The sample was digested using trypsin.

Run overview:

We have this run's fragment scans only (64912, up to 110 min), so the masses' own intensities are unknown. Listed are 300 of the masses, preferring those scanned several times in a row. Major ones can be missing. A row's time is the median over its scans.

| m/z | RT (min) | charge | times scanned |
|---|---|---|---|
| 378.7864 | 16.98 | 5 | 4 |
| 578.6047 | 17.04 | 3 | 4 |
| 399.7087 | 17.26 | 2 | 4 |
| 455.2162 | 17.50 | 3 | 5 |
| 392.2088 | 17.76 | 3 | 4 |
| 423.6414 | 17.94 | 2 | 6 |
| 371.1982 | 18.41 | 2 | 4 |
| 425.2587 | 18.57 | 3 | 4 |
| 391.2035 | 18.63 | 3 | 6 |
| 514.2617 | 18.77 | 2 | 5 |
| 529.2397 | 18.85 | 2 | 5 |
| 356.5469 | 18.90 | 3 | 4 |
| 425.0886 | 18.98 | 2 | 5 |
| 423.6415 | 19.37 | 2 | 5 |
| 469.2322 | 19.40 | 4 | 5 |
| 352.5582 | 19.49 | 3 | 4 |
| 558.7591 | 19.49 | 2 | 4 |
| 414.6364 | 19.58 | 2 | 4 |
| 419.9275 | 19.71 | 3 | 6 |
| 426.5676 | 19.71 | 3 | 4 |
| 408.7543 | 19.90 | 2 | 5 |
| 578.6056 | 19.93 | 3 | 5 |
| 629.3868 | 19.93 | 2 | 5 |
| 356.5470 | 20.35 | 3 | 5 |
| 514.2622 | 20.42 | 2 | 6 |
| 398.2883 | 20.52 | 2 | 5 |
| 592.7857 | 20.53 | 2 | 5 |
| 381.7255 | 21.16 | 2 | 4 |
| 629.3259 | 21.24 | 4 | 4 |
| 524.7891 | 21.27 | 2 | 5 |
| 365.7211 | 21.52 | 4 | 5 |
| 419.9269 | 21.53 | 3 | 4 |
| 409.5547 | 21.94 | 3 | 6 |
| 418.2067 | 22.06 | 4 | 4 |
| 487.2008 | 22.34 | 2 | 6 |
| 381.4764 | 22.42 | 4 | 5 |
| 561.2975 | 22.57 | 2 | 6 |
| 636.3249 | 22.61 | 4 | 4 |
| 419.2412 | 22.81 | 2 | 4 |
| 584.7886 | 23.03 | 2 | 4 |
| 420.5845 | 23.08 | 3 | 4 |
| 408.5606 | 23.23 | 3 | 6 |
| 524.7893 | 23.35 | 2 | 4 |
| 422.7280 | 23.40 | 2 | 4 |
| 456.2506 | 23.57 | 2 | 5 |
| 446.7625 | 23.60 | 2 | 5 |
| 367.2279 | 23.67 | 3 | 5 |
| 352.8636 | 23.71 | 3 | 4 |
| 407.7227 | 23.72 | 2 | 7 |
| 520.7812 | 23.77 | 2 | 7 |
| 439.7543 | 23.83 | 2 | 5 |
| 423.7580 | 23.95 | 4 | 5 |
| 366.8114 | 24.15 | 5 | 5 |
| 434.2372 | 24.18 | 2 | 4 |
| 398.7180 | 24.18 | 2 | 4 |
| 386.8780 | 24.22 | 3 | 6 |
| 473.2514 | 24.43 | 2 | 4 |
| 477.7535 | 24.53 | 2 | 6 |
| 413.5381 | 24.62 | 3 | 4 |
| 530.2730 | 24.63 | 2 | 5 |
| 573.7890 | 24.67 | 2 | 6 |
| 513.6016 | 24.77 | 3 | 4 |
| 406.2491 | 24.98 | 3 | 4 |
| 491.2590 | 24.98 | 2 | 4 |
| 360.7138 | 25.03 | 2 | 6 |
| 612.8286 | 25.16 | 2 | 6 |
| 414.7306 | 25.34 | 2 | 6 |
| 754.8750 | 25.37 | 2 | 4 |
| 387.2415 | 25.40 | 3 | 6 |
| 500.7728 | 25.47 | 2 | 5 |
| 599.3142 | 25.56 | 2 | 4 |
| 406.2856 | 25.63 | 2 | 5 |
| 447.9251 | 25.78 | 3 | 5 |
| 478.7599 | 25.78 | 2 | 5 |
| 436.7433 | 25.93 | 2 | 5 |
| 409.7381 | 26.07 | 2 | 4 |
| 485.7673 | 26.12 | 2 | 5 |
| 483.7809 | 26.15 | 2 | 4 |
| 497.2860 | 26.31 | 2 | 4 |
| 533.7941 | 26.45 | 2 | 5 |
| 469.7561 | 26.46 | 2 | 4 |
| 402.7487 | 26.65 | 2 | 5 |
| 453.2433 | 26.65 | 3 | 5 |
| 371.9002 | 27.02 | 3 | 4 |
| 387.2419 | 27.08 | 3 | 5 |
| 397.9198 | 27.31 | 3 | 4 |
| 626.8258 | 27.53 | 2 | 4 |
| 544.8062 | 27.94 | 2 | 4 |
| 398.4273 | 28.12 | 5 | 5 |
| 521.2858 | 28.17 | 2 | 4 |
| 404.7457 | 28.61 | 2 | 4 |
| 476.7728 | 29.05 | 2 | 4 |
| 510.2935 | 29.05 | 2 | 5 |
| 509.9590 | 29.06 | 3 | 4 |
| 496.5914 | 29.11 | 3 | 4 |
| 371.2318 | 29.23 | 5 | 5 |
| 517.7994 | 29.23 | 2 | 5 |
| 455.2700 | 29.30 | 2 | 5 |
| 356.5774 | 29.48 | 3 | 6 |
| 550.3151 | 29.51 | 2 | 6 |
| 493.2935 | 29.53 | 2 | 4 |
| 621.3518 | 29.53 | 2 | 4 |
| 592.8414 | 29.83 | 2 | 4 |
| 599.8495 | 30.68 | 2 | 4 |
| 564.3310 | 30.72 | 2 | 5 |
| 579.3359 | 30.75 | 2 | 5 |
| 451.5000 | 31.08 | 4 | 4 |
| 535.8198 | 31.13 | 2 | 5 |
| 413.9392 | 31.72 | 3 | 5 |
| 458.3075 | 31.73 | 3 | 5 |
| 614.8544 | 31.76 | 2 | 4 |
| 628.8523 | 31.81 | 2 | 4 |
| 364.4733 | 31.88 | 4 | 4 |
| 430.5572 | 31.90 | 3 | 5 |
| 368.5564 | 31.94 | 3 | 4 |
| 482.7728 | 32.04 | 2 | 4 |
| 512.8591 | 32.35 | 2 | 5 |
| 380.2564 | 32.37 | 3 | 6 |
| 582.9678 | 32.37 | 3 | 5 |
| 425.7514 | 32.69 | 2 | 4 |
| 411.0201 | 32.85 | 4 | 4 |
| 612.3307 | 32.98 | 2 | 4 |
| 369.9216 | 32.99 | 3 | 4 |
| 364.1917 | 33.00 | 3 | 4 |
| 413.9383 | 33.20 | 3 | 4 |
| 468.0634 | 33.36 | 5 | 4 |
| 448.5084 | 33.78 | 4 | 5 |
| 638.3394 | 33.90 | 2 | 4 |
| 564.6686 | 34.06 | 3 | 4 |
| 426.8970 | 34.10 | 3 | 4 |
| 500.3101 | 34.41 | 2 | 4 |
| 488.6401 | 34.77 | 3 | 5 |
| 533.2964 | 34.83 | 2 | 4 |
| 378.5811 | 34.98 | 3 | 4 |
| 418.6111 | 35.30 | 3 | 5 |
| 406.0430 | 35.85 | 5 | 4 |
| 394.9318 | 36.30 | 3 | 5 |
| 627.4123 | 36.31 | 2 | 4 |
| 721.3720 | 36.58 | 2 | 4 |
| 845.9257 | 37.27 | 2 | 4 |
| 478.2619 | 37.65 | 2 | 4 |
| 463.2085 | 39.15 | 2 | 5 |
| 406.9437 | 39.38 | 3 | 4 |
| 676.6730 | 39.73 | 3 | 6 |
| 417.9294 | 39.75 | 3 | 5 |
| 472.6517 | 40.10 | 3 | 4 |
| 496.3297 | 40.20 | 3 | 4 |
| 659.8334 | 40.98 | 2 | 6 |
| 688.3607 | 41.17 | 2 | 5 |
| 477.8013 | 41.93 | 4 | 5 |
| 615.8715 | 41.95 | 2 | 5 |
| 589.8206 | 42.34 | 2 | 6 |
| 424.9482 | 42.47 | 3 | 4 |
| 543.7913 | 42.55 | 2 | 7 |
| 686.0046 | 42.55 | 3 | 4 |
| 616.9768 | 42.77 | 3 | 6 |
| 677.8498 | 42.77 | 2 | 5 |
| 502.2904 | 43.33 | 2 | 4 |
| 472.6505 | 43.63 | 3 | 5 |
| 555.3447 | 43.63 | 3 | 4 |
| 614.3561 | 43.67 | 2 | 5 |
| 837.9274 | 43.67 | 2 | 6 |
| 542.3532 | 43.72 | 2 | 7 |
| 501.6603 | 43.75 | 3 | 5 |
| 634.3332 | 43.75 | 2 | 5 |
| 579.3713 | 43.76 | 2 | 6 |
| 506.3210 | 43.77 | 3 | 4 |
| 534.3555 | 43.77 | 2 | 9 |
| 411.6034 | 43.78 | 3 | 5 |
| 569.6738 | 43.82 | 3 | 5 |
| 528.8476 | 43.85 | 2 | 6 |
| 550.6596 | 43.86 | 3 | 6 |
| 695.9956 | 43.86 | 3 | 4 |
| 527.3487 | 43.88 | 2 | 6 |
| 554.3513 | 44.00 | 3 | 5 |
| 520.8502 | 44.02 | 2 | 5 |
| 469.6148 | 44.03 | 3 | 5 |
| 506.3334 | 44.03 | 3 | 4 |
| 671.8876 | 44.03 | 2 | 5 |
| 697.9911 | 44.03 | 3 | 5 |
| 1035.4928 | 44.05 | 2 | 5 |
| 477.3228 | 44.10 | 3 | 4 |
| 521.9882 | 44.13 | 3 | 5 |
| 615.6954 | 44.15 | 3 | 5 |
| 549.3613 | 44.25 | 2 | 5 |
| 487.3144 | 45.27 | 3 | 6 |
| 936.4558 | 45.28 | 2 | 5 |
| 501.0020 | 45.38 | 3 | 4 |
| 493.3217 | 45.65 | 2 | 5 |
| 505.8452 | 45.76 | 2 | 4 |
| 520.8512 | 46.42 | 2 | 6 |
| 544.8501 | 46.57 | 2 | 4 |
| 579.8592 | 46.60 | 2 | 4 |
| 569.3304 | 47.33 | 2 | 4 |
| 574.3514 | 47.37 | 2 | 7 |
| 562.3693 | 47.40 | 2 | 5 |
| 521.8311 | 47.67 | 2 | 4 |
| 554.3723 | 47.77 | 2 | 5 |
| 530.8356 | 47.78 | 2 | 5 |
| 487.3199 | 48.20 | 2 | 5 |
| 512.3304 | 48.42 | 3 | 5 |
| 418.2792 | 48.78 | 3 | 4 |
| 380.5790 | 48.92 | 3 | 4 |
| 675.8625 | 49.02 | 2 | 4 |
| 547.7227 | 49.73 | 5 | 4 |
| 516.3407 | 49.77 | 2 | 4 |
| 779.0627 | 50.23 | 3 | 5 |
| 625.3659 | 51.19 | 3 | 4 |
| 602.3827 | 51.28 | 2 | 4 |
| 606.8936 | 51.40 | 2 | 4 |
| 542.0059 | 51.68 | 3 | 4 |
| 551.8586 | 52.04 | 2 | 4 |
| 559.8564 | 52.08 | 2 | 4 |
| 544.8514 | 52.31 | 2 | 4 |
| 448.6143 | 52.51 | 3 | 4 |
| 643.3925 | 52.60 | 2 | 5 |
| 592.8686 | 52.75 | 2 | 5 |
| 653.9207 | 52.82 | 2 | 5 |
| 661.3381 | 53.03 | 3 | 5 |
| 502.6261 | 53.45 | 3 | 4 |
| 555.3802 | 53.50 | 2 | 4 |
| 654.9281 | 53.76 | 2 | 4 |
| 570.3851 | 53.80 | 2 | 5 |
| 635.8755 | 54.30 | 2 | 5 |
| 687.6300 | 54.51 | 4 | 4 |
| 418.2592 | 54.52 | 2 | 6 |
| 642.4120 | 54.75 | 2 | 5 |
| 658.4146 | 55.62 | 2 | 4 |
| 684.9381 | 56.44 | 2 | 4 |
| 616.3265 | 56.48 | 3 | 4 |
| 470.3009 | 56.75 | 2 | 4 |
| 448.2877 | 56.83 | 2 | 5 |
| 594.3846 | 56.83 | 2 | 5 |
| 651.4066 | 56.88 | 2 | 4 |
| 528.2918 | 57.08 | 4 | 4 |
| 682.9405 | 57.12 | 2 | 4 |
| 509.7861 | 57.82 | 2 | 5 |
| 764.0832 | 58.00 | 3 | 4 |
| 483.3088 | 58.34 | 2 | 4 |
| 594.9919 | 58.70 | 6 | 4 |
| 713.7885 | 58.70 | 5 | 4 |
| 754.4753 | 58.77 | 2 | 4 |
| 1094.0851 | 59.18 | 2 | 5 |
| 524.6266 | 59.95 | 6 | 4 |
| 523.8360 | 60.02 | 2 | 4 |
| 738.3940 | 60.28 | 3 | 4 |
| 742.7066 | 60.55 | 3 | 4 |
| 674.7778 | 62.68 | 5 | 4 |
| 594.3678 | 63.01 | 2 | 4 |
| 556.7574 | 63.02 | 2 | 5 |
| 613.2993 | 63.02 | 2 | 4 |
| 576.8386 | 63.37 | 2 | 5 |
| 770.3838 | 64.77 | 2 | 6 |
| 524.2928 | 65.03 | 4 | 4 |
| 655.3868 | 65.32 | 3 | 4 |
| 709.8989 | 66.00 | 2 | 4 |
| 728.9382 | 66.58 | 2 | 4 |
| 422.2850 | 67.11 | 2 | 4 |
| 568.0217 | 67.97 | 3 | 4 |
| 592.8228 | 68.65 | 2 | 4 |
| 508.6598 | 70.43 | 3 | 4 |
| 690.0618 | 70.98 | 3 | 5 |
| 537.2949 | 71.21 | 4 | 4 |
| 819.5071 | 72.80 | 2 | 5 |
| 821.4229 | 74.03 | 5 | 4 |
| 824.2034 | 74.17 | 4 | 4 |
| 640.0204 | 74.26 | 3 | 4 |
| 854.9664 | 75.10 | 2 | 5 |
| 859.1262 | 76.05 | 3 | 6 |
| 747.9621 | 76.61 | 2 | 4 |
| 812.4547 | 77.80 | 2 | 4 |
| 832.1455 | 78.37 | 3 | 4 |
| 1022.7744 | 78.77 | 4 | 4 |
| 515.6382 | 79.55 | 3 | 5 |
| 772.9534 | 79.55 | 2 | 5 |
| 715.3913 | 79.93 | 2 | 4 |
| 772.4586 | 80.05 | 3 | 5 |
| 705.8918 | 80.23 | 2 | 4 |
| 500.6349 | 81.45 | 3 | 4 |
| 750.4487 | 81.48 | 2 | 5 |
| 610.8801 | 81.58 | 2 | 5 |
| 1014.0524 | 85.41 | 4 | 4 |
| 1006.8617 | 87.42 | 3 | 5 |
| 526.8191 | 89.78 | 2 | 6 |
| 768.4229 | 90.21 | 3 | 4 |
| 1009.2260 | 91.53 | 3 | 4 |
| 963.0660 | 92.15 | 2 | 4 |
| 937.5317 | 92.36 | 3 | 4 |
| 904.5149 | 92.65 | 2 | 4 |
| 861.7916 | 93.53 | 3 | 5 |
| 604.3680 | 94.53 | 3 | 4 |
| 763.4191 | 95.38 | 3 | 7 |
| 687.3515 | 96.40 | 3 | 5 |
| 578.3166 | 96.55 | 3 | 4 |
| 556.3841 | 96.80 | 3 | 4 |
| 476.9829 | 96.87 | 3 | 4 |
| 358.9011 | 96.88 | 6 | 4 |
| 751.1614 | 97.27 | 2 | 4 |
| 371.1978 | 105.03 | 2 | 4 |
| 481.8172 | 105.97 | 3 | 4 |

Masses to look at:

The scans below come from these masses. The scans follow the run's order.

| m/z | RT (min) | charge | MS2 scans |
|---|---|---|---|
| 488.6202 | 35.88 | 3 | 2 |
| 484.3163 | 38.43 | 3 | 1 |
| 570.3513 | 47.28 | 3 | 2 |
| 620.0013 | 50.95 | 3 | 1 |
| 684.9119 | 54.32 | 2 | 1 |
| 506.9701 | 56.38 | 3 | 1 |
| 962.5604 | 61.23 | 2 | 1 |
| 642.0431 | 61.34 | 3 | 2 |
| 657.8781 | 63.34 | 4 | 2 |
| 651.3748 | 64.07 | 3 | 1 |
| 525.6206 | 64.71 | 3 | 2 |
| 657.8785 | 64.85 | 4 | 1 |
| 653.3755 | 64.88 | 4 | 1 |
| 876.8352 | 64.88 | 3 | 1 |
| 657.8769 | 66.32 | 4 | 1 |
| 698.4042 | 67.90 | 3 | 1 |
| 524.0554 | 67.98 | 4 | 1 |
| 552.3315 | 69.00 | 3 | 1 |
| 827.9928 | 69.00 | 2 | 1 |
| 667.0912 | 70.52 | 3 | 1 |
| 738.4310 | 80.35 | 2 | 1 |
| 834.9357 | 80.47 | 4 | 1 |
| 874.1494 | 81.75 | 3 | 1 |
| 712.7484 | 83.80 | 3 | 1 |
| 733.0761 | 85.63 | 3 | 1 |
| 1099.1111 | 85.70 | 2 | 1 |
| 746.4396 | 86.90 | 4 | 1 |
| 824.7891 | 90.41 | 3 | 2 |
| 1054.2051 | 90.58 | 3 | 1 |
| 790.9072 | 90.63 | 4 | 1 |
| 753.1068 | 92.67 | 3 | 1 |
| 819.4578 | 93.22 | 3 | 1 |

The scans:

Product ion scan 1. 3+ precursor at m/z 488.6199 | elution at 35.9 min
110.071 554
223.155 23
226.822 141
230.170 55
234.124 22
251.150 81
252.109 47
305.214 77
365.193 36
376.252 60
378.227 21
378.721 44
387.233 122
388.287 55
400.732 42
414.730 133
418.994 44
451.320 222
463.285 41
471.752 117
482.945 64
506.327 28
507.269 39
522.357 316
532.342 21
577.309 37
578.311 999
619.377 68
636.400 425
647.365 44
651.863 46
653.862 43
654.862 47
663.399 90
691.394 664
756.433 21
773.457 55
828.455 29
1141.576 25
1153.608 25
ID: (tmtpro)-ASDLHNAK(tmtpro)
Match probability: 0.99
Other possibilities: none found
Matched peaks:
y1+ 451.320
y2+ 522.357
y3+ 636.400
y4+ 773.457
y4++ 387.233
b1+ 376.252
b2+ 463.285
b3+ 578.311
b4+ 691.394
b5+ 828.455
b5++ 414.730
b6++ 471.752
b7++ 507.269
y3-NH3+ 619.377
y4-NH3+ 756.433
y4-NH3++ 378.721
a4+ 663.399
p-NH3+++ 482.945
int(LH-CO) 223.155
int(LH) 251.150
int(HN) 252.109
int(LHN) 365.193
immonium H 110.071
tag ion 305.214

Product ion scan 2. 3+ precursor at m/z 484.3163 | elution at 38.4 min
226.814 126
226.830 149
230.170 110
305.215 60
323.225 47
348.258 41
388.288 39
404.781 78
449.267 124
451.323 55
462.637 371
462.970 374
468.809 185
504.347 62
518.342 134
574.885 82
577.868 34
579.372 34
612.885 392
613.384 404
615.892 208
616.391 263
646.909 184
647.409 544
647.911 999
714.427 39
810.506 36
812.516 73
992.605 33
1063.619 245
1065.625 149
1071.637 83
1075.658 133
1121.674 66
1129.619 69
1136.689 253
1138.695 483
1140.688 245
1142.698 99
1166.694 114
ID: (tmtpro)-K(tmtpro)AQVIQR
Match probability: 0.85
Other possibilities: none found
Matched peaks:
y6+ 714.427
b2++ 404.781
b3++ 468.809
b4++ 518.342
b5++ 574.885
tag ion 305.215

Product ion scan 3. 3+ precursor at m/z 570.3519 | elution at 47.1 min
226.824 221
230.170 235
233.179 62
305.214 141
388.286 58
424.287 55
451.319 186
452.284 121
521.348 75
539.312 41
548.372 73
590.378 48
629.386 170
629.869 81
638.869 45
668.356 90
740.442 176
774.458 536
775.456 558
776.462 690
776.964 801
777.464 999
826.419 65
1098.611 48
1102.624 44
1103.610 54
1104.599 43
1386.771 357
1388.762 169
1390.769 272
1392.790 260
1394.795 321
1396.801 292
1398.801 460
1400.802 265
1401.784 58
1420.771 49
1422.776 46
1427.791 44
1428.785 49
ID: (tmtpro)-FSESAK(tmtpro)K(tmtpro)
Match probability: 0.90
Other possibilities: none found
Matched peaks:
y1+ 451.319
y4++ 521.348
y6++ 629.386
b1+ 452.284
b2+ 539.312
b3+ 668.356
b5+ 826.419
b6++ 629.869
a1+ 424.287
tag ion 305.214

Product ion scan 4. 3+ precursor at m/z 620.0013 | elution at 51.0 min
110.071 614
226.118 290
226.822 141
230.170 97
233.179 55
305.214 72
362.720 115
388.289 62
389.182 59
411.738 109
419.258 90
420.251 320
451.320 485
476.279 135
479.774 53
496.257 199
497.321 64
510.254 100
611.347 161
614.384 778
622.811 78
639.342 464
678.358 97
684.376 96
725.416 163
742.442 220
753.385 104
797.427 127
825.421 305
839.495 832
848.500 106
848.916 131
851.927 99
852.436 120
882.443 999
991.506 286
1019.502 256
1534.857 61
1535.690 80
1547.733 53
ID: (tmtpro)-NGYWGHPQYK(tmtpro)
Match probability: 0.99
Other possibilities: none found
Matched peaks:
y1+ 451.320
y2+ 614.384
y3+ 742.442
y4+ 839.495
y4++ 420.251
b1+ 419.258
b2+ 476.279
b3+ 639.342
b4+ 825.421
b5+ 882.443
b6+ 1019.502
b6++ 510.254
b8++ 622.811
y3-NH3+ 725.416
y4-NH3++ 411.738
a3+ 611.347
a4+ 797.427
a6+ 991.506
int(PQ) 226.118
int(PQY) 389.182
immonium H 110.071
tag ion 305.214

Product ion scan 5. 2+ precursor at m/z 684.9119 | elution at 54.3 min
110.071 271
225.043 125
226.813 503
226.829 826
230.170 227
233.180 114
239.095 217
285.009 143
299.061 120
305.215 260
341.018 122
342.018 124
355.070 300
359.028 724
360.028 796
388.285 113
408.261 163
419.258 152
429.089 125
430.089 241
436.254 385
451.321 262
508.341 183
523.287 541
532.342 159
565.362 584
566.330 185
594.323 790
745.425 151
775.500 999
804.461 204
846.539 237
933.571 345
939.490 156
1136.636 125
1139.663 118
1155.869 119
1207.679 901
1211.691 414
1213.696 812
ID: (tmtpro)-MSAPIGGK(tmtpro)
Match probability: 0.99
Other possibilities: none found
Matched peaks:
y1+ 451.321
y2+ 508.341
y3+ 565.362
y5+ 775.500
y6+ 846.539
y7+ 933.571
b1+ 436.254
b2+ 523.287
b3+ 594.323
b5+ 804.461
a1+ 408.261
a3+ 566.330
tag ion 305.215

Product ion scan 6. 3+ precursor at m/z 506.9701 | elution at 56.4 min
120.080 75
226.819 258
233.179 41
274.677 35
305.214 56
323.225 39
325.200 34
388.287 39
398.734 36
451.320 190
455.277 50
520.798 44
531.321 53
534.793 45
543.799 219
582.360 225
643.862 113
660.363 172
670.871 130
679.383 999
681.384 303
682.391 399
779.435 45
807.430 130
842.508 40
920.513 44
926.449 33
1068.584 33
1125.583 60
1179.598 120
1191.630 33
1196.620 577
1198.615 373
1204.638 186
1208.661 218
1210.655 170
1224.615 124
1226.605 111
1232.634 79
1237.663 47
ID: (tmtpro)-SREFLMK(tmtpro)
Match probability: 0.99
Other possibilities: none found
Matched peaks:
y1+ 451.320
y2+ 582.360
y4+ 842.508
b2++ 274.677
b6+ 1068.584
b6++ 534.793
b2-NH3+ 531.321
b3-NH3+ 660.363
b4-NH3+ 807.430
b5-NH3+ 920.513
immonium F 120.080
tag ion 305.214

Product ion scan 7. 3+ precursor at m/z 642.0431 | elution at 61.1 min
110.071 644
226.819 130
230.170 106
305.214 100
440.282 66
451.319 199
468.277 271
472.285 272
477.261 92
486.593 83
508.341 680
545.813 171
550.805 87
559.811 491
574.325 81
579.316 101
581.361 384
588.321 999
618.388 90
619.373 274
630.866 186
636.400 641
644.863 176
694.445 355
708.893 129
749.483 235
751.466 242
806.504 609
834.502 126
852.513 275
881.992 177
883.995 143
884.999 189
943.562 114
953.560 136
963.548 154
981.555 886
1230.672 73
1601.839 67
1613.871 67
ID: (tmtpro)-YLLGTEHGIQGK(tmtpro)
Match probability: 0.99
Other possibilities: none found
Matched peaks:
y1+ 451.319
y2+ 508.341
y3+ 636.400
y4+ 749.483
y5+ 806.504
y6+ 943.562
y6++ 472.285
y9+ 1230.672
b1+ 468.277
b2+ 581.361
b3+ 694.445
b4+ 751.466
b5+ 852.513
b6+ 981.555
b7++ 559.811
b8++ 588.321
b9++ 644.863
b10++ 708.893
y3-H2O+ 618.388
y3-NH3+ 619.373
b5-H2O+ 834.502
b6-H2O+ 963.548
b7-H2O++ 550.805
b8-H2O++ 579.316
a1+ 440.282
a6+ 953.560
immonium H 110.071
tag ion 305.214

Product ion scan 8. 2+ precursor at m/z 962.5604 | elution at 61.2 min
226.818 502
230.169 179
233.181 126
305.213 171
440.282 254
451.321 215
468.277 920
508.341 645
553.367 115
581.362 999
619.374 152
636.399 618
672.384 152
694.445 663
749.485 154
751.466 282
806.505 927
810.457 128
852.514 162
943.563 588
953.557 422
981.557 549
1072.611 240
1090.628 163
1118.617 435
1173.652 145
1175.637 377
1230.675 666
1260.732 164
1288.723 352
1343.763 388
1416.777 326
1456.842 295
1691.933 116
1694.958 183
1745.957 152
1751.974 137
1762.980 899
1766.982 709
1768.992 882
Same neutral mass as scan 7, in a different charge state and at about the same time. Shared peaks include scan 7's b6+, y1+, y2+, y3+, y4+, y5+, y6+ and y9+.
ID: (tmtpro)-YLLGTEHGIQGK(tmtpro)
Match probability: 0.99
Other possibilities: none found
Matched peaks:
y1+ 451.321
y2+ 508.341
y3+ 636.399
y4+ 749.485
y5+ 806.505
y6+ 943.563
y7+ 1072.611
y8+ 1173.652
y9+ 1230.675
y10+ 1343.763
y10++ 672.384
y11+ 1456.842
b1+ 468.277
b2+ 581.362
b3+ 694.445
b4+ 751.466
b5+ 852.514
b6+ 981.557
b7+ 1118.617
b8+ 1175.637
b9+ 1288.723
b10+ 1416.777
y3-NH3+ 619.374
a1+ 440.282
a2+ 553.367
a7+ 1090.628
a9+ 1260.732
p-H2O++ 953.557
tag ion 305.213

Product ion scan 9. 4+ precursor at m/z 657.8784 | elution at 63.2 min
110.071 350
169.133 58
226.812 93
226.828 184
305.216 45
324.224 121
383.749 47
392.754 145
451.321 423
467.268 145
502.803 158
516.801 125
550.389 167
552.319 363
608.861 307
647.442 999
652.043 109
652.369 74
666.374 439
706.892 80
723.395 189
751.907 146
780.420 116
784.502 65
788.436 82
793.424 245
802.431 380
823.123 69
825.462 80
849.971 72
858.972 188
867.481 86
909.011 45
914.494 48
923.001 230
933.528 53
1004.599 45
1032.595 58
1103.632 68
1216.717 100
ID: (tmtpro)-RNMINVALN(deam)NGTLQHPVK(tmtpro)
Match probability: 0.75
Other possibilities: (tmtpro)-RNMINVALNN(deam)GTLQHPVK(tmtpro), 0.25
Matched peaks for the first candidate:
y1+ 451.321
y2+ 550.389
y3+ 647.442
y3++ 324.224
y4+ 784.502
y4++ 392.754
y10++ 706.892
b5+ 933.528
b5++ 467.268
b6+ 1032.595
b6++ 516.801
b7+ 1103.632
b7++ 552.319
b8+ 1216.717
b8++ 608.861
b9++ 666.374
b10++ 723.395
b11++ 751.907
b12++ 802.431
b13++ 858.972
b14++ 923.001
b12-H2O++ 793.424
b13-H2O++ 849.971
b14-NH3++ 914.494
a6+ 1004.599
immonium H 110.071
tag ion 305.216

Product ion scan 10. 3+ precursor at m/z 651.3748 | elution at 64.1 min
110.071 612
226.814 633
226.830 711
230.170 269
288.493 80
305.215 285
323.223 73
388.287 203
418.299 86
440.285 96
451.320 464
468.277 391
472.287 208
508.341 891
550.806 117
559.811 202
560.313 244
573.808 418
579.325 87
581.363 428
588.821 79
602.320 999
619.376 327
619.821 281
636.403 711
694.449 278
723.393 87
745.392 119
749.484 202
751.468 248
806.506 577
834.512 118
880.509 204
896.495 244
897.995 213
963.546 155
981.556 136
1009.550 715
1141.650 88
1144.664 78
Against scan 7, this peptide measures about 28.00 Da heavier. Recurring here: scan 7's b3+, b4+, y1+, y2+, y3+, y4+, y5+ and y6++. Shifted by that mass, divided by the ion's charge: that scan's b5+ to 880.509, b6+ to 1009.550, b7++ to 573.808, b8++ to 602.320.
ID: (tmtpro)-YLLGT(fo)EHGIQGK(tmtpro)
Match probability: 0.90
Other possibilities: none found
Matched peaks:
y1+ 451.320
y2+ 508.341
y3+ 636.403
y4+ 749.484
y5+ 806.506
y6++ 472.287
b1+ 468.277
b2+ 581.363
b3+ 694.449
b4+ 751.468
b5+ 880.509
b6+ 1009.550
b7++ 573.808
b8++ 602.320
y3-NH3+ 619.376
a1+ 440.285
a6+ 981.556
immonium H 110.071
tag ion 305.215

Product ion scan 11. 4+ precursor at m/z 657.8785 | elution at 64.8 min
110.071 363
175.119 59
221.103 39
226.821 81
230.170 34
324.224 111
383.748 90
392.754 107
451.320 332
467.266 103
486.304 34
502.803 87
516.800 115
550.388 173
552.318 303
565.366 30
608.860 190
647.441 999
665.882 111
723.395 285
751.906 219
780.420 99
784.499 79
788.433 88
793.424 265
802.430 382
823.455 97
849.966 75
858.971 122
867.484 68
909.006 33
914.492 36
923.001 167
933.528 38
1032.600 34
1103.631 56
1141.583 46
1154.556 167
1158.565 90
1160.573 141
ID: (tmtpro)-RNMINVALNN(deam)GTLQHPVK(tmtpro)
Match probability: 0.98
Other possibilities: none found
Matched peaks:
y1+ 451.320
y2+ 550.388
y3+ 647.441
y3++ 324.224
y4+ 784.499
y4++ 392.754
b5+ 933.528
b5++ 467.266
b6+ 1032.600
b6++ 516.800
b7+ 1103.631
b7++ 552.318
b8++ 608.860
b9++ 665.882
b10++ 723.395
b11++ 751.906
b12++ 802.430
b13++ 858.971
b14++ 923.001
b12-H2O++ 793.424
b13-H2O++ 849.966
b14-NH3++ 914.492
immonium H 110.071

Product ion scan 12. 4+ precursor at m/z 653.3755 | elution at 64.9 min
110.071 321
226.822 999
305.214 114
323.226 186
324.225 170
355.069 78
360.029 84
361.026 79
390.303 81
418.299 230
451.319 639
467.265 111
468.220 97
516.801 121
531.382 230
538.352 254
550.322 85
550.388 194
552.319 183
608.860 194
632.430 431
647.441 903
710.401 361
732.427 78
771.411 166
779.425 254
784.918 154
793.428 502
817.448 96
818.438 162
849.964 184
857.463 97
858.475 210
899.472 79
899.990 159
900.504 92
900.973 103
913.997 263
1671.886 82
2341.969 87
ID: (tmtpro)-RNMINVALN(-nh3)NGTLQHPVK(tmtpro)
Match probability: 0.35
Other possibilities: (tmtpro)-RNMINVALNN(-nh3)GTLQHPVK(tmtpro), 0.35
Matched peaks for the first candidate:
y1+ 451.319
y2+ 550.388
y3+ 647.441
y3++ 324.225
b5++ 467.265
b6++ 516.801
b7++ 552.319
b8++ 608.860
b12++ 793.428
b13++ 849.964
b14++ 913.997
b12-NH3++ 784.918
immonium H 110.071
tag ion 305.214

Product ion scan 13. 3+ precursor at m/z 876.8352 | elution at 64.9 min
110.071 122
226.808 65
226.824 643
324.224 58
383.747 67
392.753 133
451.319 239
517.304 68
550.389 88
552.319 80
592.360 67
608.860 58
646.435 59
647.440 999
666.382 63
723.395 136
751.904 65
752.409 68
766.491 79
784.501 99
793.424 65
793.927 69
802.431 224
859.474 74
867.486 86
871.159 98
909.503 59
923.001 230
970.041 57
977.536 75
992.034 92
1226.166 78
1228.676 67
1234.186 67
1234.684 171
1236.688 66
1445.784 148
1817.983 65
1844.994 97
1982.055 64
The same neutral mass as scan 11, at another charge and at about the same time. The peaks in common include that scan's b12++, b14++, y1+, y2+, y3+, y3++, y4+ and y4++.
ID: (tmtpro)-RNMINVALNN(deam)GTLQHPVK(tmtpro)
Match probability: 0.90
Other possibilities: (tmtpro)-RNMINVALN(deam)NGTLQHPVK(tmtpro), 0.10
Matched peaks for the first candidate:
y1+ 451.319
y2+ 550.389
y3+ 647.440
y3++ 324.224
y4+ 784.501
y4++ 392.753
y8++ 592.360
b7++ 552.319
b8++ 608.860
b10+ 1445.784
b10++ 723.395
b11++ 751.904
b12++ 802.431
b14+ 1844.994
b14++ 923.001
b15+ 1982.055
y4-H2O+ 766.491
b12-H2O++ 793.424
p-NH3+++ 871.159
immonium H 110.071
b11++ 13C 752.409
b12-H2O++ 13C 793.927

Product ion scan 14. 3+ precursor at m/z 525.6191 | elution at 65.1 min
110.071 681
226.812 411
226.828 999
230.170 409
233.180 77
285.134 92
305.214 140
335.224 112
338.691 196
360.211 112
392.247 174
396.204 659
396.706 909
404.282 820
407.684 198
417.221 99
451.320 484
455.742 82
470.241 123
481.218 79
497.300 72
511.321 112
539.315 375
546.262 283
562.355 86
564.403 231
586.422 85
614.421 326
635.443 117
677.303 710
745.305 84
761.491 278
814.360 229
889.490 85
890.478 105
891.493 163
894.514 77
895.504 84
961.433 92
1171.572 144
ID: (tmtpro)-VPIFHMEAGNR
Match probability: 0.99
Other possibilities: none found
Matched peaks:
y4+ 417.221
y5+ 546.262
y6+ 677.303
y7+ 814.360
y7++ 407.684
y8+ 961.433
y8++ 481.218
y10+ 1171.572
b1+ 404.282
b3+ 614.421
b4+ 761.491
a3+ 586.422
immonium H 110.071
tag ion 305.214

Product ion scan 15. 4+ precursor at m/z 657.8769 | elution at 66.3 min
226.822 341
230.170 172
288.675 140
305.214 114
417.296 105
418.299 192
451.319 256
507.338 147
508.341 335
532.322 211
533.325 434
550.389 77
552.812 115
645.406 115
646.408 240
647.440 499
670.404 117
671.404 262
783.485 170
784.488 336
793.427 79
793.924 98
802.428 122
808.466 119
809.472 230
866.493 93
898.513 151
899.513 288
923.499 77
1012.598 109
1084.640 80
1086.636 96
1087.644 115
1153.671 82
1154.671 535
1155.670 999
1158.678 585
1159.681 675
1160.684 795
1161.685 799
The same neutral mass as scan 13, in a different charge state. A modification may sit on another residue here, which would move the fragments between the two sites. Shared peaks include scan 13's b12++, y1+, y2+, y3+ and y4+.
ID: (tmtpro)-RN(deam)MINVALNNGTLQHPVK(tmtpro)
Match probability: 0.75
Other possibilities: (tmtpro)-RNMIN(deam)VALNNGTLQHPVK(tmtpro), 0.10
Matched peaks for the first candidate:
y1+ 451.319
y2+ 550.389
y3+ 647.440
y4+ 784.488
b2++ 288.675
b7++ 552.812
b12++ 802.428
b12-H2O++ 793.427
b12-NH3++ 793.924
tag ion 305.214

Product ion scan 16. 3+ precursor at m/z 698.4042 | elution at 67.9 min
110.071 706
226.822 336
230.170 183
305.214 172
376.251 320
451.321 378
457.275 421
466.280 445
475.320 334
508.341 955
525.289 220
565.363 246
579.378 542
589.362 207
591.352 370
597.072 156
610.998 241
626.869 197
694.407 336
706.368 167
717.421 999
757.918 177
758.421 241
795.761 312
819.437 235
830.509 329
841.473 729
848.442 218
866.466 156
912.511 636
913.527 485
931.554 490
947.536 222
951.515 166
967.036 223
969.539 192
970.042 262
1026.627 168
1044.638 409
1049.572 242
ID: (tmtpro)-AVGGQITLHAFDAGK(tmtpro)
Match probability: 0.99
Other possibilities: none found
Matched peaks:
y1+ 451.321
y2+ 508.341
y3+ 579.378
y4+ 694.407
y5+ 841.473
y6+ 912.511
y7+ 1049.572
y7++ 525.289
b1+ 376.251
b2+ 475.320
b4+ 589.362
b5+ 717.421
b6+ 830.509
b7+ 931.554
b8+ 1044.638
b9++ 591.352
b10++ 626.869
b12++ 757.918
b8-H2O+ 1026.627
immonium H 110.071
tag ion 305.214
b12++ 13C 758.421

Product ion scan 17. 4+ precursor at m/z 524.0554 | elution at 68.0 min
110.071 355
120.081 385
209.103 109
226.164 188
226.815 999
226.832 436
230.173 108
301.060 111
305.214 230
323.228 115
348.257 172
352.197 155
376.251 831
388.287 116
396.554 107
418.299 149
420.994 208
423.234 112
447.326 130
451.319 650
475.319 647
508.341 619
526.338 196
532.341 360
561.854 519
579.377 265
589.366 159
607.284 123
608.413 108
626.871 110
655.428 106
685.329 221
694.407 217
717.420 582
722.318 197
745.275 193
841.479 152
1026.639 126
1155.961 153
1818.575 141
The same neutral mass as scan 16, in a different charge state and at about the same time. Shared peaks include that scan's b4+, b5+, b10++, y1+, y2+, y3+, y4+ and y5+.
ID: (tmtpro)-AVGGQITLHAFDAGK(tmtpro)
Match probability: 0.99
Other possibilities: none found
Matched peaks:
y1+ 451.319
y1++ 226.164
y2+ 508.341
y3+ 579.377
y4+ 694.407
y5+ 841.479
b1+ 376.251
b2+ 475.319
b3+ 532.341
b4+ 589.366
b5+ 717.420
b10++ 626.871
a1+ 348.257
a2+ 447.326
int(HA) 209.103
int(TLH) 352.197
int(TLHA) 423.234
immonium H 110.071
immonium F 120.081
tag ion 305.214

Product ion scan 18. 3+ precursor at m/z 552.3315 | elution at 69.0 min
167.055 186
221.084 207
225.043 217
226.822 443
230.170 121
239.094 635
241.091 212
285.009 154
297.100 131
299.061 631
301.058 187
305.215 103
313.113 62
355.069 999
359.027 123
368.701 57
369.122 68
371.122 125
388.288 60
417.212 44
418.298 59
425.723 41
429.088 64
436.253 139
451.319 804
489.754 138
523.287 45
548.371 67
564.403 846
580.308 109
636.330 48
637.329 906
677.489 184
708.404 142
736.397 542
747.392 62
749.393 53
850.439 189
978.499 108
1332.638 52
ID: (tmtpro)-MSGGVNQLLK(tmtpro)
Match probability: 0.99
Other possibilities: none found
Matched peaks:
y1+ 451.319
y2+ 564.403
y3+ 677.489
b1+ 436.253
b2+ 523.287
b3+ 580.308
b4+ 637.329
b5+ 736.397
b6+ 850.439
b7+ 978.499
a5+ 708.404
tag ion 305.215

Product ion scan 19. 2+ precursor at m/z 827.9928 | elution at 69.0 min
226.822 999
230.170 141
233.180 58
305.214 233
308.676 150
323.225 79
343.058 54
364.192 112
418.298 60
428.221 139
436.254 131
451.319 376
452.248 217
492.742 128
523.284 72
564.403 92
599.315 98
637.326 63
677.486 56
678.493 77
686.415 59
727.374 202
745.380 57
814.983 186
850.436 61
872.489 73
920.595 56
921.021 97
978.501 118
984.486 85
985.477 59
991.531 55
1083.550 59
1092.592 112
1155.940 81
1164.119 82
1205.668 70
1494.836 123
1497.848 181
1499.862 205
The same neutral mass as scan 18, in a different charge state and at about the same time. The peaks in common include that scan's b1+, b2+, b4+, b6+, b7+, y1+, y2+ and y3+.
ID: (tmtpro)-MSGGVNQLLK(tmtpro)
Match probability: 0.99
Other possibilities: none found
Matched peaks:
y1+ 451.319
y2+ 564.403
y3+ 677.486
b1+ 436.254
b2+ 523.284
b4+ 637.326
b6+ 850.436
b7+ 978.501
tag ion 305.214

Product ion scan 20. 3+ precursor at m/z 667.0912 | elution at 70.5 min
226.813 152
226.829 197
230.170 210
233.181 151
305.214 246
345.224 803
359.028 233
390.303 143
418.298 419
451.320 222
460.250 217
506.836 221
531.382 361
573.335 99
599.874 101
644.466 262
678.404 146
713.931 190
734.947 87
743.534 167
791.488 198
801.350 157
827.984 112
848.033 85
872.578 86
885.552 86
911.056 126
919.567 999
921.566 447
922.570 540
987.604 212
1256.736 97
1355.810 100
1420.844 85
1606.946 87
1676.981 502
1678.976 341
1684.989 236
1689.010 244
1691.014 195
ID: (tmtpro)-LLIVEDEK(tmtpro)K(tmtpro)
Match probability: 0.50
Other possibilities: (tmtpro)-ILIVEDEK(tmtpro)K(tmtpro), 0.50
Matched peaks for the first candidate:
y1+ 451.320
y3++ 506.836
y5+ 1256.736
y6+ 1355.810
y6++ 678.404
y7++ 734.947
y8++ 791.488
b1+ 418.298
b2+ 531.382
b3+ 644.466
b4+ 743.534
b5+ 872.578
b6+ 987.604
a1+ 390.303
tag ion 305.214

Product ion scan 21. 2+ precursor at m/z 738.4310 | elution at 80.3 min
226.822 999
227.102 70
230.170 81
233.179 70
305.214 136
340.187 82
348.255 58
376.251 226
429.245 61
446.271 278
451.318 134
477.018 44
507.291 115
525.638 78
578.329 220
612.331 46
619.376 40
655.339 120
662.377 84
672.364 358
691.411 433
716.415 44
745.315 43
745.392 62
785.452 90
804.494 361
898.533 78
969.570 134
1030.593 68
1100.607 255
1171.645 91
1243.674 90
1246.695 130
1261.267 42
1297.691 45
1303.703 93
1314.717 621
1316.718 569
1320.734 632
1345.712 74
ID: (tmtpro)-AMALIPEIGTR
Match probability: 0.99
Other possibilities: none found
Matched peaks:
y4+ 446.271
y6+ 672.364
y7+ 785.452
y8+ 898.533
y9+ 969.570
y10+ 1100.607
b1+ 376.251
b2+ 507.291
b3+ 578.329
b4+ 691.411
b5+ 804.494
b7+ 1030.593
y4-NH3+ 429.245
y6-NH3+ 655.339
a1+ 348.255
int(IPE) 340.187
tag ion 305.214

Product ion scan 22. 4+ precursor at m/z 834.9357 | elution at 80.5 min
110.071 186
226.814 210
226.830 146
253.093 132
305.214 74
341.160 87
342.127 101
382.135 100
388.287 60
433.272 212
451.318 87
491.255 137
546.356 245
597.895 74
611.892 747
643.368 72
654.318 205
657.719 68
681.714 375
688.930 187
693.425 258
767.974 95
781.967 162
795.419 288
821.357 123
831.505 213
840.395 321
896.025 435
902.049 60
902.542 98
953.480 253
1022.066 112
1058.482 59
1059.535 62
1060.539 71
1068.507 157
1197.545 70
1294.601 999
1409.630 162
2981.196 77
ID: (tmtpro)-QIFPK(tmtpro)PGWVEHDPEDIWYSTQR
Match probability: 0.99
Other possibilities: none found
Matched peaks:
y4+ 491.255
y5+ 654.318
y6+ 840.395
y7+ 953.480
y8+ 1068.507
y9+ 1197.545
y10+ 1294.601
y11+ 1409.630
b1+ 433.272
b2+ 546.356
b3+ 693.425
b5++ 611.892
b7++ 688.930
b8++ 781.967
b9++ 831.505
b10++ 896.025
b11+++ 643.368
b12++ 1022.066
b12+++ 681.714
b15+++ 795.419
int(HD) 253.093
int(PGW) 341.160
int(DPE) 342.127
int(EHD) 382.135
immonium H 110.071
tag ion 305.214

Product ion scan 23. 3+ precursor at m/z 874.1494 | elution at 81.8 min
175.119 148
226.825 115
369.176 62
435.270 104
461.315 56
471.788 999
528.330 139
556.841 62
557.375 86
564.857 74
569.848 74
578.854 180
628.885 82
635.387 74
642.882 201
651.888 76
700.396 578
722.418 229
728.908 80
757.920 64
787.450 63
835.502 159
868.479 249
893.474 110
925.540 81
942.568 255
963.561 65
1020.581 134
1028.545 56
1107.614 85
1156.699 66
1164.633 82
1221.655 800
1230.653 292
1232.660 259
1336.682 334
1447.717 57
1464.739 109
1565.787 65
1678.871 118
ID: (tmtpro)-RLPGVDITQN(deam)GGSGQLSSIFIR
Match probability: 0.99
Other possibilities: none found
Matched peaks:
y1+ 175.119
y3+ 435.270
y5+ 635.387
y6+ 722.418
y7+ 835.502
y8+ 963.561
y9+ 1020.581
y10+ 1107.614
y11+ 1164.633
y12+ 1221.655
y13+ 1336.682
y14+ 1464.739
y15+ 1565.787
y16+ 1678.871
b1+ 461.315
b6+ 942.568
b6++ 471.788
b7++ 528.330
b8+ 1156.699
b8++ 578.854
b9++ 642.882
b10++ 700.396
b11++ 728.908
b15++ 893.474
y14-NH3+ 1447.717
b2-NH3+ 557.375
b6-NH3+ 925.540
b8-H2O++ 569.848
p-NH3+++ 868.479
int(PGVD) 369.176

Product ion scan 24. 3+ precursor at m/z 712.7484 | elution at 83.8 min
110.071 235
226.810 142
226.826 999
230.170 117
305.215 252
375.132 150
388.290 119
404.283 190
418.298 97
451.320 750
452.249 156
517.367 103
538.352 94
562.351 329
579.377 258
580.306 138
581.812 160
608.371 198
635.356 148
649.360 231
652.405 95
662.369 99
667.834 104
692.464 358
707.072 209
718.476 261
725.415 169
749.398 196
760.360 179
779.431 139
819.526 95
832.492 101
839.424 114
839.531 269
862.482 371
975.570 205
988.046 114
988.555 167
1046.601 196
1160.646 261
ID: (tmtpro)-EDISLLANHFLQK(tmtpro)
Match probability: 0.99
Other possibilities: none found
Matched peaks:
y1+ 451.320
y2+ 579.377
y3+ 692.464
y4+ 839.531
b3+ 662.369
b4+ 749.398
b5+ 862.482
b6+ 975.570
b7+ 1046.601
b8+ 1160.646
b9++ 649.360
b11++ 779.431
y2-NH3+ 562.351
p-NH3+++ 707.072
immonium H 110.071
tag ion 305.215

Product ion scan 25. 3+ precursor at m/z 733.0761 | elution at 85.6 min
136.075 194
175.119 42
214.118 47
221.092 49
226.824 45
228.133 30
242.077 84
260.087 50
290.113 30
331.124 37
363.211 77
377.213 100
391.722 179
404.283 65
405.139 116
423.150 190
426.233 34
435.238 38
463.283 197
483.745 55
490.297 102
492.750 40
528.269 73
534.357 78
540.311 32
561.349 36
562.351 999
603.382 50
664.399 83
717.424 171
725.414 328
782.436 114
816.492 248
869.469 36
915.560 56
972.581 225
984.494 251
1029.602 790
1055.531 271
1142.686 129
ID: (tmtpro)-SAVYGSDAIGGVVNIITTR
Match probability: 0.99
Other possibilities: none found
Matched peaks:
y1+ 175.119
y3+ 377.213
y4+ 490.297
y5+ 603.382
y6+ 717.424
y7+ 816.492
y8+ 915.560
y9+ 972.581
y10+ 1029.602
y11+ 1142.686
b2+ 463.283
b3+ 562.351
b4+ 725.414
b5+ 782.436
b6+ 869.469
b7+ 984.494
b8+ 1055.531
a3+ 534.357
int(VN) 214.118
int(YG) 221.092
int(NI) 228.133
int(GSD-H2O) 242.077
int(GSD) 260.087
int(GSDA) 331.124
int(YGSD) 423.150
immonium Y 136.075

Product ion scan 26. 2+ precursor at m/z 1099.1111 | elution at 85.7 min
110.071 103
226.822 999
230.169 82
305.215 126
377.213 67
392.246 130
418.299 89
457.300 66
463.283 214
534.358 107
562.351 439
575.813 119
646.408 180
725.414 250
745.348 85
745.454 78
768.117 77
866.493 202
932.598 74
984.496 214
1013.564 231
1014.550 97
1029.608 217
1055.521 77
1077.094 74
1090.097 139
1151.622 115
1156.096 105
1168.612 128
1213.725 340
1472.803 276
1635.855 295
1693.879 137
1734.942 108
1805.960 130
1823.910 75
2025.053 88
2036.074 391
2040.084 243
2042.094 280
The same neutral mass as scan 25, in a different charge state and at about the same time. Recurring here: that scan's b2+, b3+, b4+, b7+, b8+, y3+ and y10+.
ID: (tmtpro)-SAVYGSDAIGGVVNIITTR
Match probability: 0.90
Other possibilities: none found
Matched peaks:
y3+ 377.213
y10+ 1029.608
y12+ 1213.725
y15+ 1472.803
y16+ 1635.855
y17+ 1734.942
y18+ 1805.960
b1+ 392.246
b2+ 463.283
b3+ 562.351
b4+ 725.414
b7+ 984.496
b8+ 1055.521
b9+ 1168.612
a3+ 534.358
p-H2O++ 1090.097
tag ion 305.215

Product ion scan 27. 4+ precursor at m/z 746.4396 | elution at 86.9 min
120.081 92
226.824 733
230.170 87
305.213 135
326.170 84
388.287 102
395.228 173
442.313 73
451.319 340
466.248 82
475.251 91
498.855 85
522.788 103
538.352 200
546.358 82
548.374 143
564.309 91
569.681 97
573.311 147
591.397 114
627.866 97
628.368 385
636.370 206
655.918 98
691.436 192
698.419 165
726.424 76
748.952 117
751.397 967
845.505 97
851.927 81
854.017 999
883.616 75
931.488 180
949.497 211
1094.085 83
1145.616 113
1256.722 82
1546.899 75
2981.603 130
ID: (tmtpro)-MSIDPTLTLPLDAENALK(tmtpro)K(tmtpro)
Match probability: 0.99
Other possibilities: none found
Matched peaks:
y1+ 451.319
y2+ 883.616
y2++ 442.313
y3++ 498.855
y5++ 591.397
y6++ 655.918
y7++ 691.436
y8++ 748.952
y10++ 854.017
y10+++ 569.681
b3+ 636.370
b4+ 751.397
b6+ 949.497
y10-NH3++ 845.505
b6-H2O+ 931.488
b8-H2O+ 1145.616
int(IDP) 326.170
tag ion 305.213

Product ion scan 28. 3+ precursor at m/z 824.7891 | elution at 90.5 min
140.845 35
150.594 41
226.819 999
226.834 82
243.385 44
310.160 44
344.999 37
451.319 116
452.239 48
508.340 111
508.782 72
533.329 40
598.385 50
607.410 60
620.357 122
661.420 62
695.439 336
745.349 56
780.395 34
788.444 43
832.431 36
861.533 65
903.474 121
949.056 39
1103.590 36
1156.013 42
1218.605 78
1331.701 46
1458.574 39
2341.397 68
ID: (tmtpro)-DISPADLSDLVM(ox)TVPFK(tmtpro)
Match probability: 0.99
Other possibilities: none found
Matched peaks:
y1+ 451.319
y2+ 598.385
y3+ 695.439
b2+ 533.329
b3+ 620.357
b5+ 788.444
b6+ 903.474
b8+ 1103.590
b9+ 1218.605
b10+ 1331.701

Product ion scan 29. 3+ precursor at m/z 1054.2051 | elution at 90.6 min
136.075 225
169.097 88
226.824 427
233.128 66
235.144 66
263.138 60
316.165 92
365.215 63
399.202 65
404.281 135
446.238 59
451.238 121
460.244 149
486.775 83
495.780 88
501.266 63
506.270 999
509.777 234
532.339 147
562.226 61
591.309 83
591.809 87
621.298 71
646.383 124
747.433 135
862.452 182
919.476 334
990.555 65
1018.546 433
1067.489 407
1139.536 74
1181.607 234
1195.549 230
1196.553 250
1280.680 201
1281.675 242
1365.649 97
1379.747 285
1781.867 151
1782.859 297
ID: (tmtpro)-VQNTN(deam)GVYVVPAFTGLGAPYWDPYAR
Match probability: 0.98
Other possibilities: none found
Matched peaks:
y4+ 506.270
y5+ 621.298
y8+ 1067.489
y10+ 1195.549
y12+ 1365.649
y16+ 1781.867
b1+ 404.281
b2+ 532.339
b3+ 646.383
b4+ 747.433
b5+ 862.452
b6+ 919.476
b7+ 1018.546
b8+ 1181.607
b9+ 1280.680
b10+ 1379.747
a7+ 990.555
int(PA) 169.097
int(VY-CO) 235.144
int(VY) 263.138
int(PAF) 316.165
int(PYWD) 562.226
immonium Y 136.075
y10+ 13C 1196.553
b9+ 13C 1281.675
y16+ 13C 1782.859

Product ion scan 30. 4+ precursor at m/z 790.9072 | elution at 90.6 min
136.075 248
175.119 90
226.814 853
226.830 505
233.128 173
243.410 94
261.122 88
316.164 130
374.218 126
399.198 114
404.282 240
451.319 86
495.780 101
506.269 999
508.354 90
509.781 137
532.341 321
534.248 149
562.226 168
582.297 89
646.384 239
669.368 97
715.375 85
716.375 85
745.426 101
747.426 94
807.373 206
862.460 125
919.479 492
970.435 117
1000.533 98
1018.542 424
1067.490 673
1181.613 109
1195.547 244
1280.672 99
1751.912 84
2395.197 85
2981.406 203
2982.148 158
The same neutral mass as scan 29, at another charge and at about the same time. Shared peaks include that scan's b5+, b6+, b7+, b8+, b9+, y4+, y8+ and y10+.
ID: (tmtpro)-VQNTN(deam)GVYVVPAFTGLGAPYWDPYAR
Match probability: 0.99
Other possibilities: none found
Matched peaks:
y1+ 175.119
y4+ 506.269
y6+ 807.373
y7+ 970.435
y8+ 1067.490
y8++ 534.248
y10+ 1195.547
b1+ 404.282
b2+ 532.341
b3+ 646.384
b4+ 747.426
b5+ 862.460
b6+ 919.479
b7+ 1018.542
b8+ 1181.613
b9+ 1280.672
b7-H2O+ 1000.533
int(PY-CO) 233.128
int(PY) 261.122
int(PAF) 316.164
int(PYWD) 562.226
immonium Y 136.075

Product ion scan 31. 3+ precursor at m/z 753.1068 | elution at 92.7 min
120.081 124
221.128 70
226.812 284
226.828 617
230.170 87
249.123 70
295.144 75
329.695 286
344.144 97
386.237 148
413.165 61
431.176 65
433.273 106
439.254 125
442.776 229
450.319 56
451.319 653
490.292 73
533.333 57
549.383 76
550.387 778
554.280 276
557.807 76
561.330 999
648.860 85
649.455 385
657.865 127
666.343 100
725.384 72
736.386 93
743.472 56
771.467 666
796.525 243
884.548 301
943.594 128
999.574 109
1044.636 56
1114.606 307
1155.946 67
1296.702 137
ID: (tmtpro)-QGAPLIDDVTFFVVK(tmtpro)
Match probability: 0.99
Other possibilities: none found
Matched peaks:
y1+ 451.319
y2+ 550.387
y3+ 649.455
y4+ 796.525
y5+ 943.594
y6+ 1044.636
b1+ 433.273
b2+ 490.292
b3+ 561.330
b5+ 771.467
b6+ 884.548
b7+ 999.574
b8+ 1114.606
b10-H2O+ 1296.702
a3+ 533.333
a5+ 743.472
int(TF-CO) 221.128
int(TF) 249.123
int(FF) 295.144
int(IDD) 344.144
int(DDVT) 431.176
int(PLID) 439.254
int(PLIDD) 554.280
immonium F 120.081

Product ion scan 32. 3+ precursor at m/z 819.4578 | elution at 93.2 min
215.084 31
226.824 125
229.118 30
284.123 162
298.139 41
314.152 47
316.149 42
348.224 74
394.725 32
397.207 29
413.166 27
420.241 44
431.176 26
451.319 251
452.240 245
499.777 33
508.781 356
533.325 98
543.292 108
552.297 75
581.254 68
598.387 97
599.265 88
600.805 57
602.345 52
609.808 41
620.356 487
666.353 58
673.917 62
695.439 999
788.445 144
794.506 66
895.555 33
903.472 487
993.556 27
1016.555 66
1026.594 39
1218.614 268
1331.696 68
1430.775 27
Compared with scan 28, the neutral mass is about 15.99 Da lighter. The peaks in common include that scan's b3+, b5+, b6+, b9+, b10+, y1+, y2+ and y3+.
ID: (tmtpro)-DISPADLSDLVMTVPFK(tmtpro)
Match probability: 0.99
Other possibilities: none found
Matched peaks:
y1+ 451.319
y2+ 598.387
y3+ 695.439
y3++ 348.224
y4+ 794.506
y5+ 895.555
y6+ 1026.594
b1+ 420.241
b2+ 533.325
b3+ 620.356
b5+ 788.445
b6+ 903.472
b7+ 1016.555
b9+ 1218.614
b10+ 1331.696
b11+ 1430.775
b3-H2O+ 602.345
int(DL) 229.118
int(PAD) 284.123
int(DLS-H2O) 298.139
int(DLS) 316.149
int(PADL) 397.207
int(DLSD) 431.176
int(PADLSD) 599.265

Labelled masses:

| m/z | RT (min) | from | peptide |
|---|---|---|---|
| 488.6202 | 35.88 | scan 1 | (tmtpro)-ASDLHNAK(tmtpro) |
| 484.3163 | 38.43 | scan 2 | (tmtpro)-K(tmtpro)AQVIQR |
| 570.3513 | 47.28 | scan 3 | (tmtpro)-FSESAK(tmtpro)K(tmtpro) |
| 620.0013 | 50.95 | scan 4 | (tmtpro)-NGYWGHPQYK(tmtpro) |
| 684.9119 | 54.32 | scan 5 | (tmtpro)-MSAPIGGK(tmtpro) |
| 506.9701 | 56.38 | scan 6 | (tmtpro)-SREFLMK(tmtpro) |
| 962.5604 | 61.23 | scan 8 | (tmtpro)-YLLGTEHGIQGK(tmtpro) |
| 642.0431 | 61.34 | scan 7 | (tmtpro)-YLLGTEHGIQGK(tmtpro) |
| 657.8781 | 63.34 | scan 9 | (tmtpro)-RNMINVALN(deam)NGTLQHPVK(tmtpro) (site uncertain) |
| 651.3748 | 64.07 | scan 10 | (tmtpro)-YLLGT(fo)EHGIQGK(tmtpro) |
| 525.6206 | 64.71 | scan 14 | (tmtpro)-VPIFHMEAGNR |
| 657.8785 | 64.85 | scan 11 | (tmtpro)-RNMINVALNN(deam)GTLQHPVK(tmtpro) |
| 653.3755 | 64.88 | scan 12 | (tmtpro)-RNMINVALN(-nh3)NGTLQHPVK(tmtpro) (only a guess) |
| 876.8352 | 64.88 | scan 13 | (tmtpro)-RNMINVALNN(deam)GTLQHPVK(tmtpro) (site uncertain) |
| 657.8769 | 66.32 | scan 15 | (tmtpro)-RN(deam)MINVALNNGTLQHPVK(tmtpro) (site uncertain) |
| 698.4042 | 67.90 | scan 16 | (tmtpro)-AVGGQITLHAFDAGK(tmtpro) |
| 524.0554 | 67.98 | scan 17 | (tmtpro)-AVGGQITLHAFDAGK(tmtpro) |
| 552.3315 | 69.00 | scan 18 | (tmtpro)-MSGGVNQLLK(tmtpro) |
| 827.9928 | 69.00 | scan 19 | (tmtpro)-MSGGVNQLLK(tmtpro) |
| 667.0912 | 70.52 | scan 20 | (tmtpro)-LLIVEDEK(tmtpro)K(tmtpro) (I or L uncertain) |
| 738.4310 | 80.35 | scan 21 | (tmtpro)-AMALIPEIGTR |
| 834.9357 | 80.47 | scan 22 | (tmtpro)-QIFPK(tmtpro)PGWVEHDPEDIWYSTQR |
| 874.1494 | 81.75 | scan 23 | (tmtpro)-RLPGVDITQN(deam)GGSGQLSSIFIR |
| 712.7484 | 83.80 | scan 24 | (tmtpro)-EDISLLANHFLQK(tmtpro) |
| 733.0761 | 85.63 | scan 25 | (tmtpro)-SAVYGSDAIGGVVNIITTR |
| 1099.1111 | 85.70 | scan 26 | (tmtpro)-SAVYGSDAIGGVVNIITTR |
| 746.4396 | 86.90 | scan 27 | (tmtpro)-MSIDPTLTLPLDAENALK(tmtpro)K(tmtpro) |
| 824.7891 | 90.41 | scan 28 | (tmtpro)-DISPADLSDLVM(ox)TVPFK(tmtpro) |
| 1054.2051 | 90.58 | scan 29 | (tmtpro)-VQNTN(deam)GVYVVPAFTGLGAPYWDPYAR |
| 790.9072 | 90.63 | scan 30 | (tmtpro)-VQNTN(deam)GVYVVPAFTGLGAPYWDPYAR |
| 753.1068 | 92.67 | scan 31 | (tmtpro)-QGAPLIDDVTFFVVK(tmtpro) |
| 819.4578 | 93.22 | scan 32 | (tmtpro)-DISPADLSDLVMTVPFK(tmtpro) |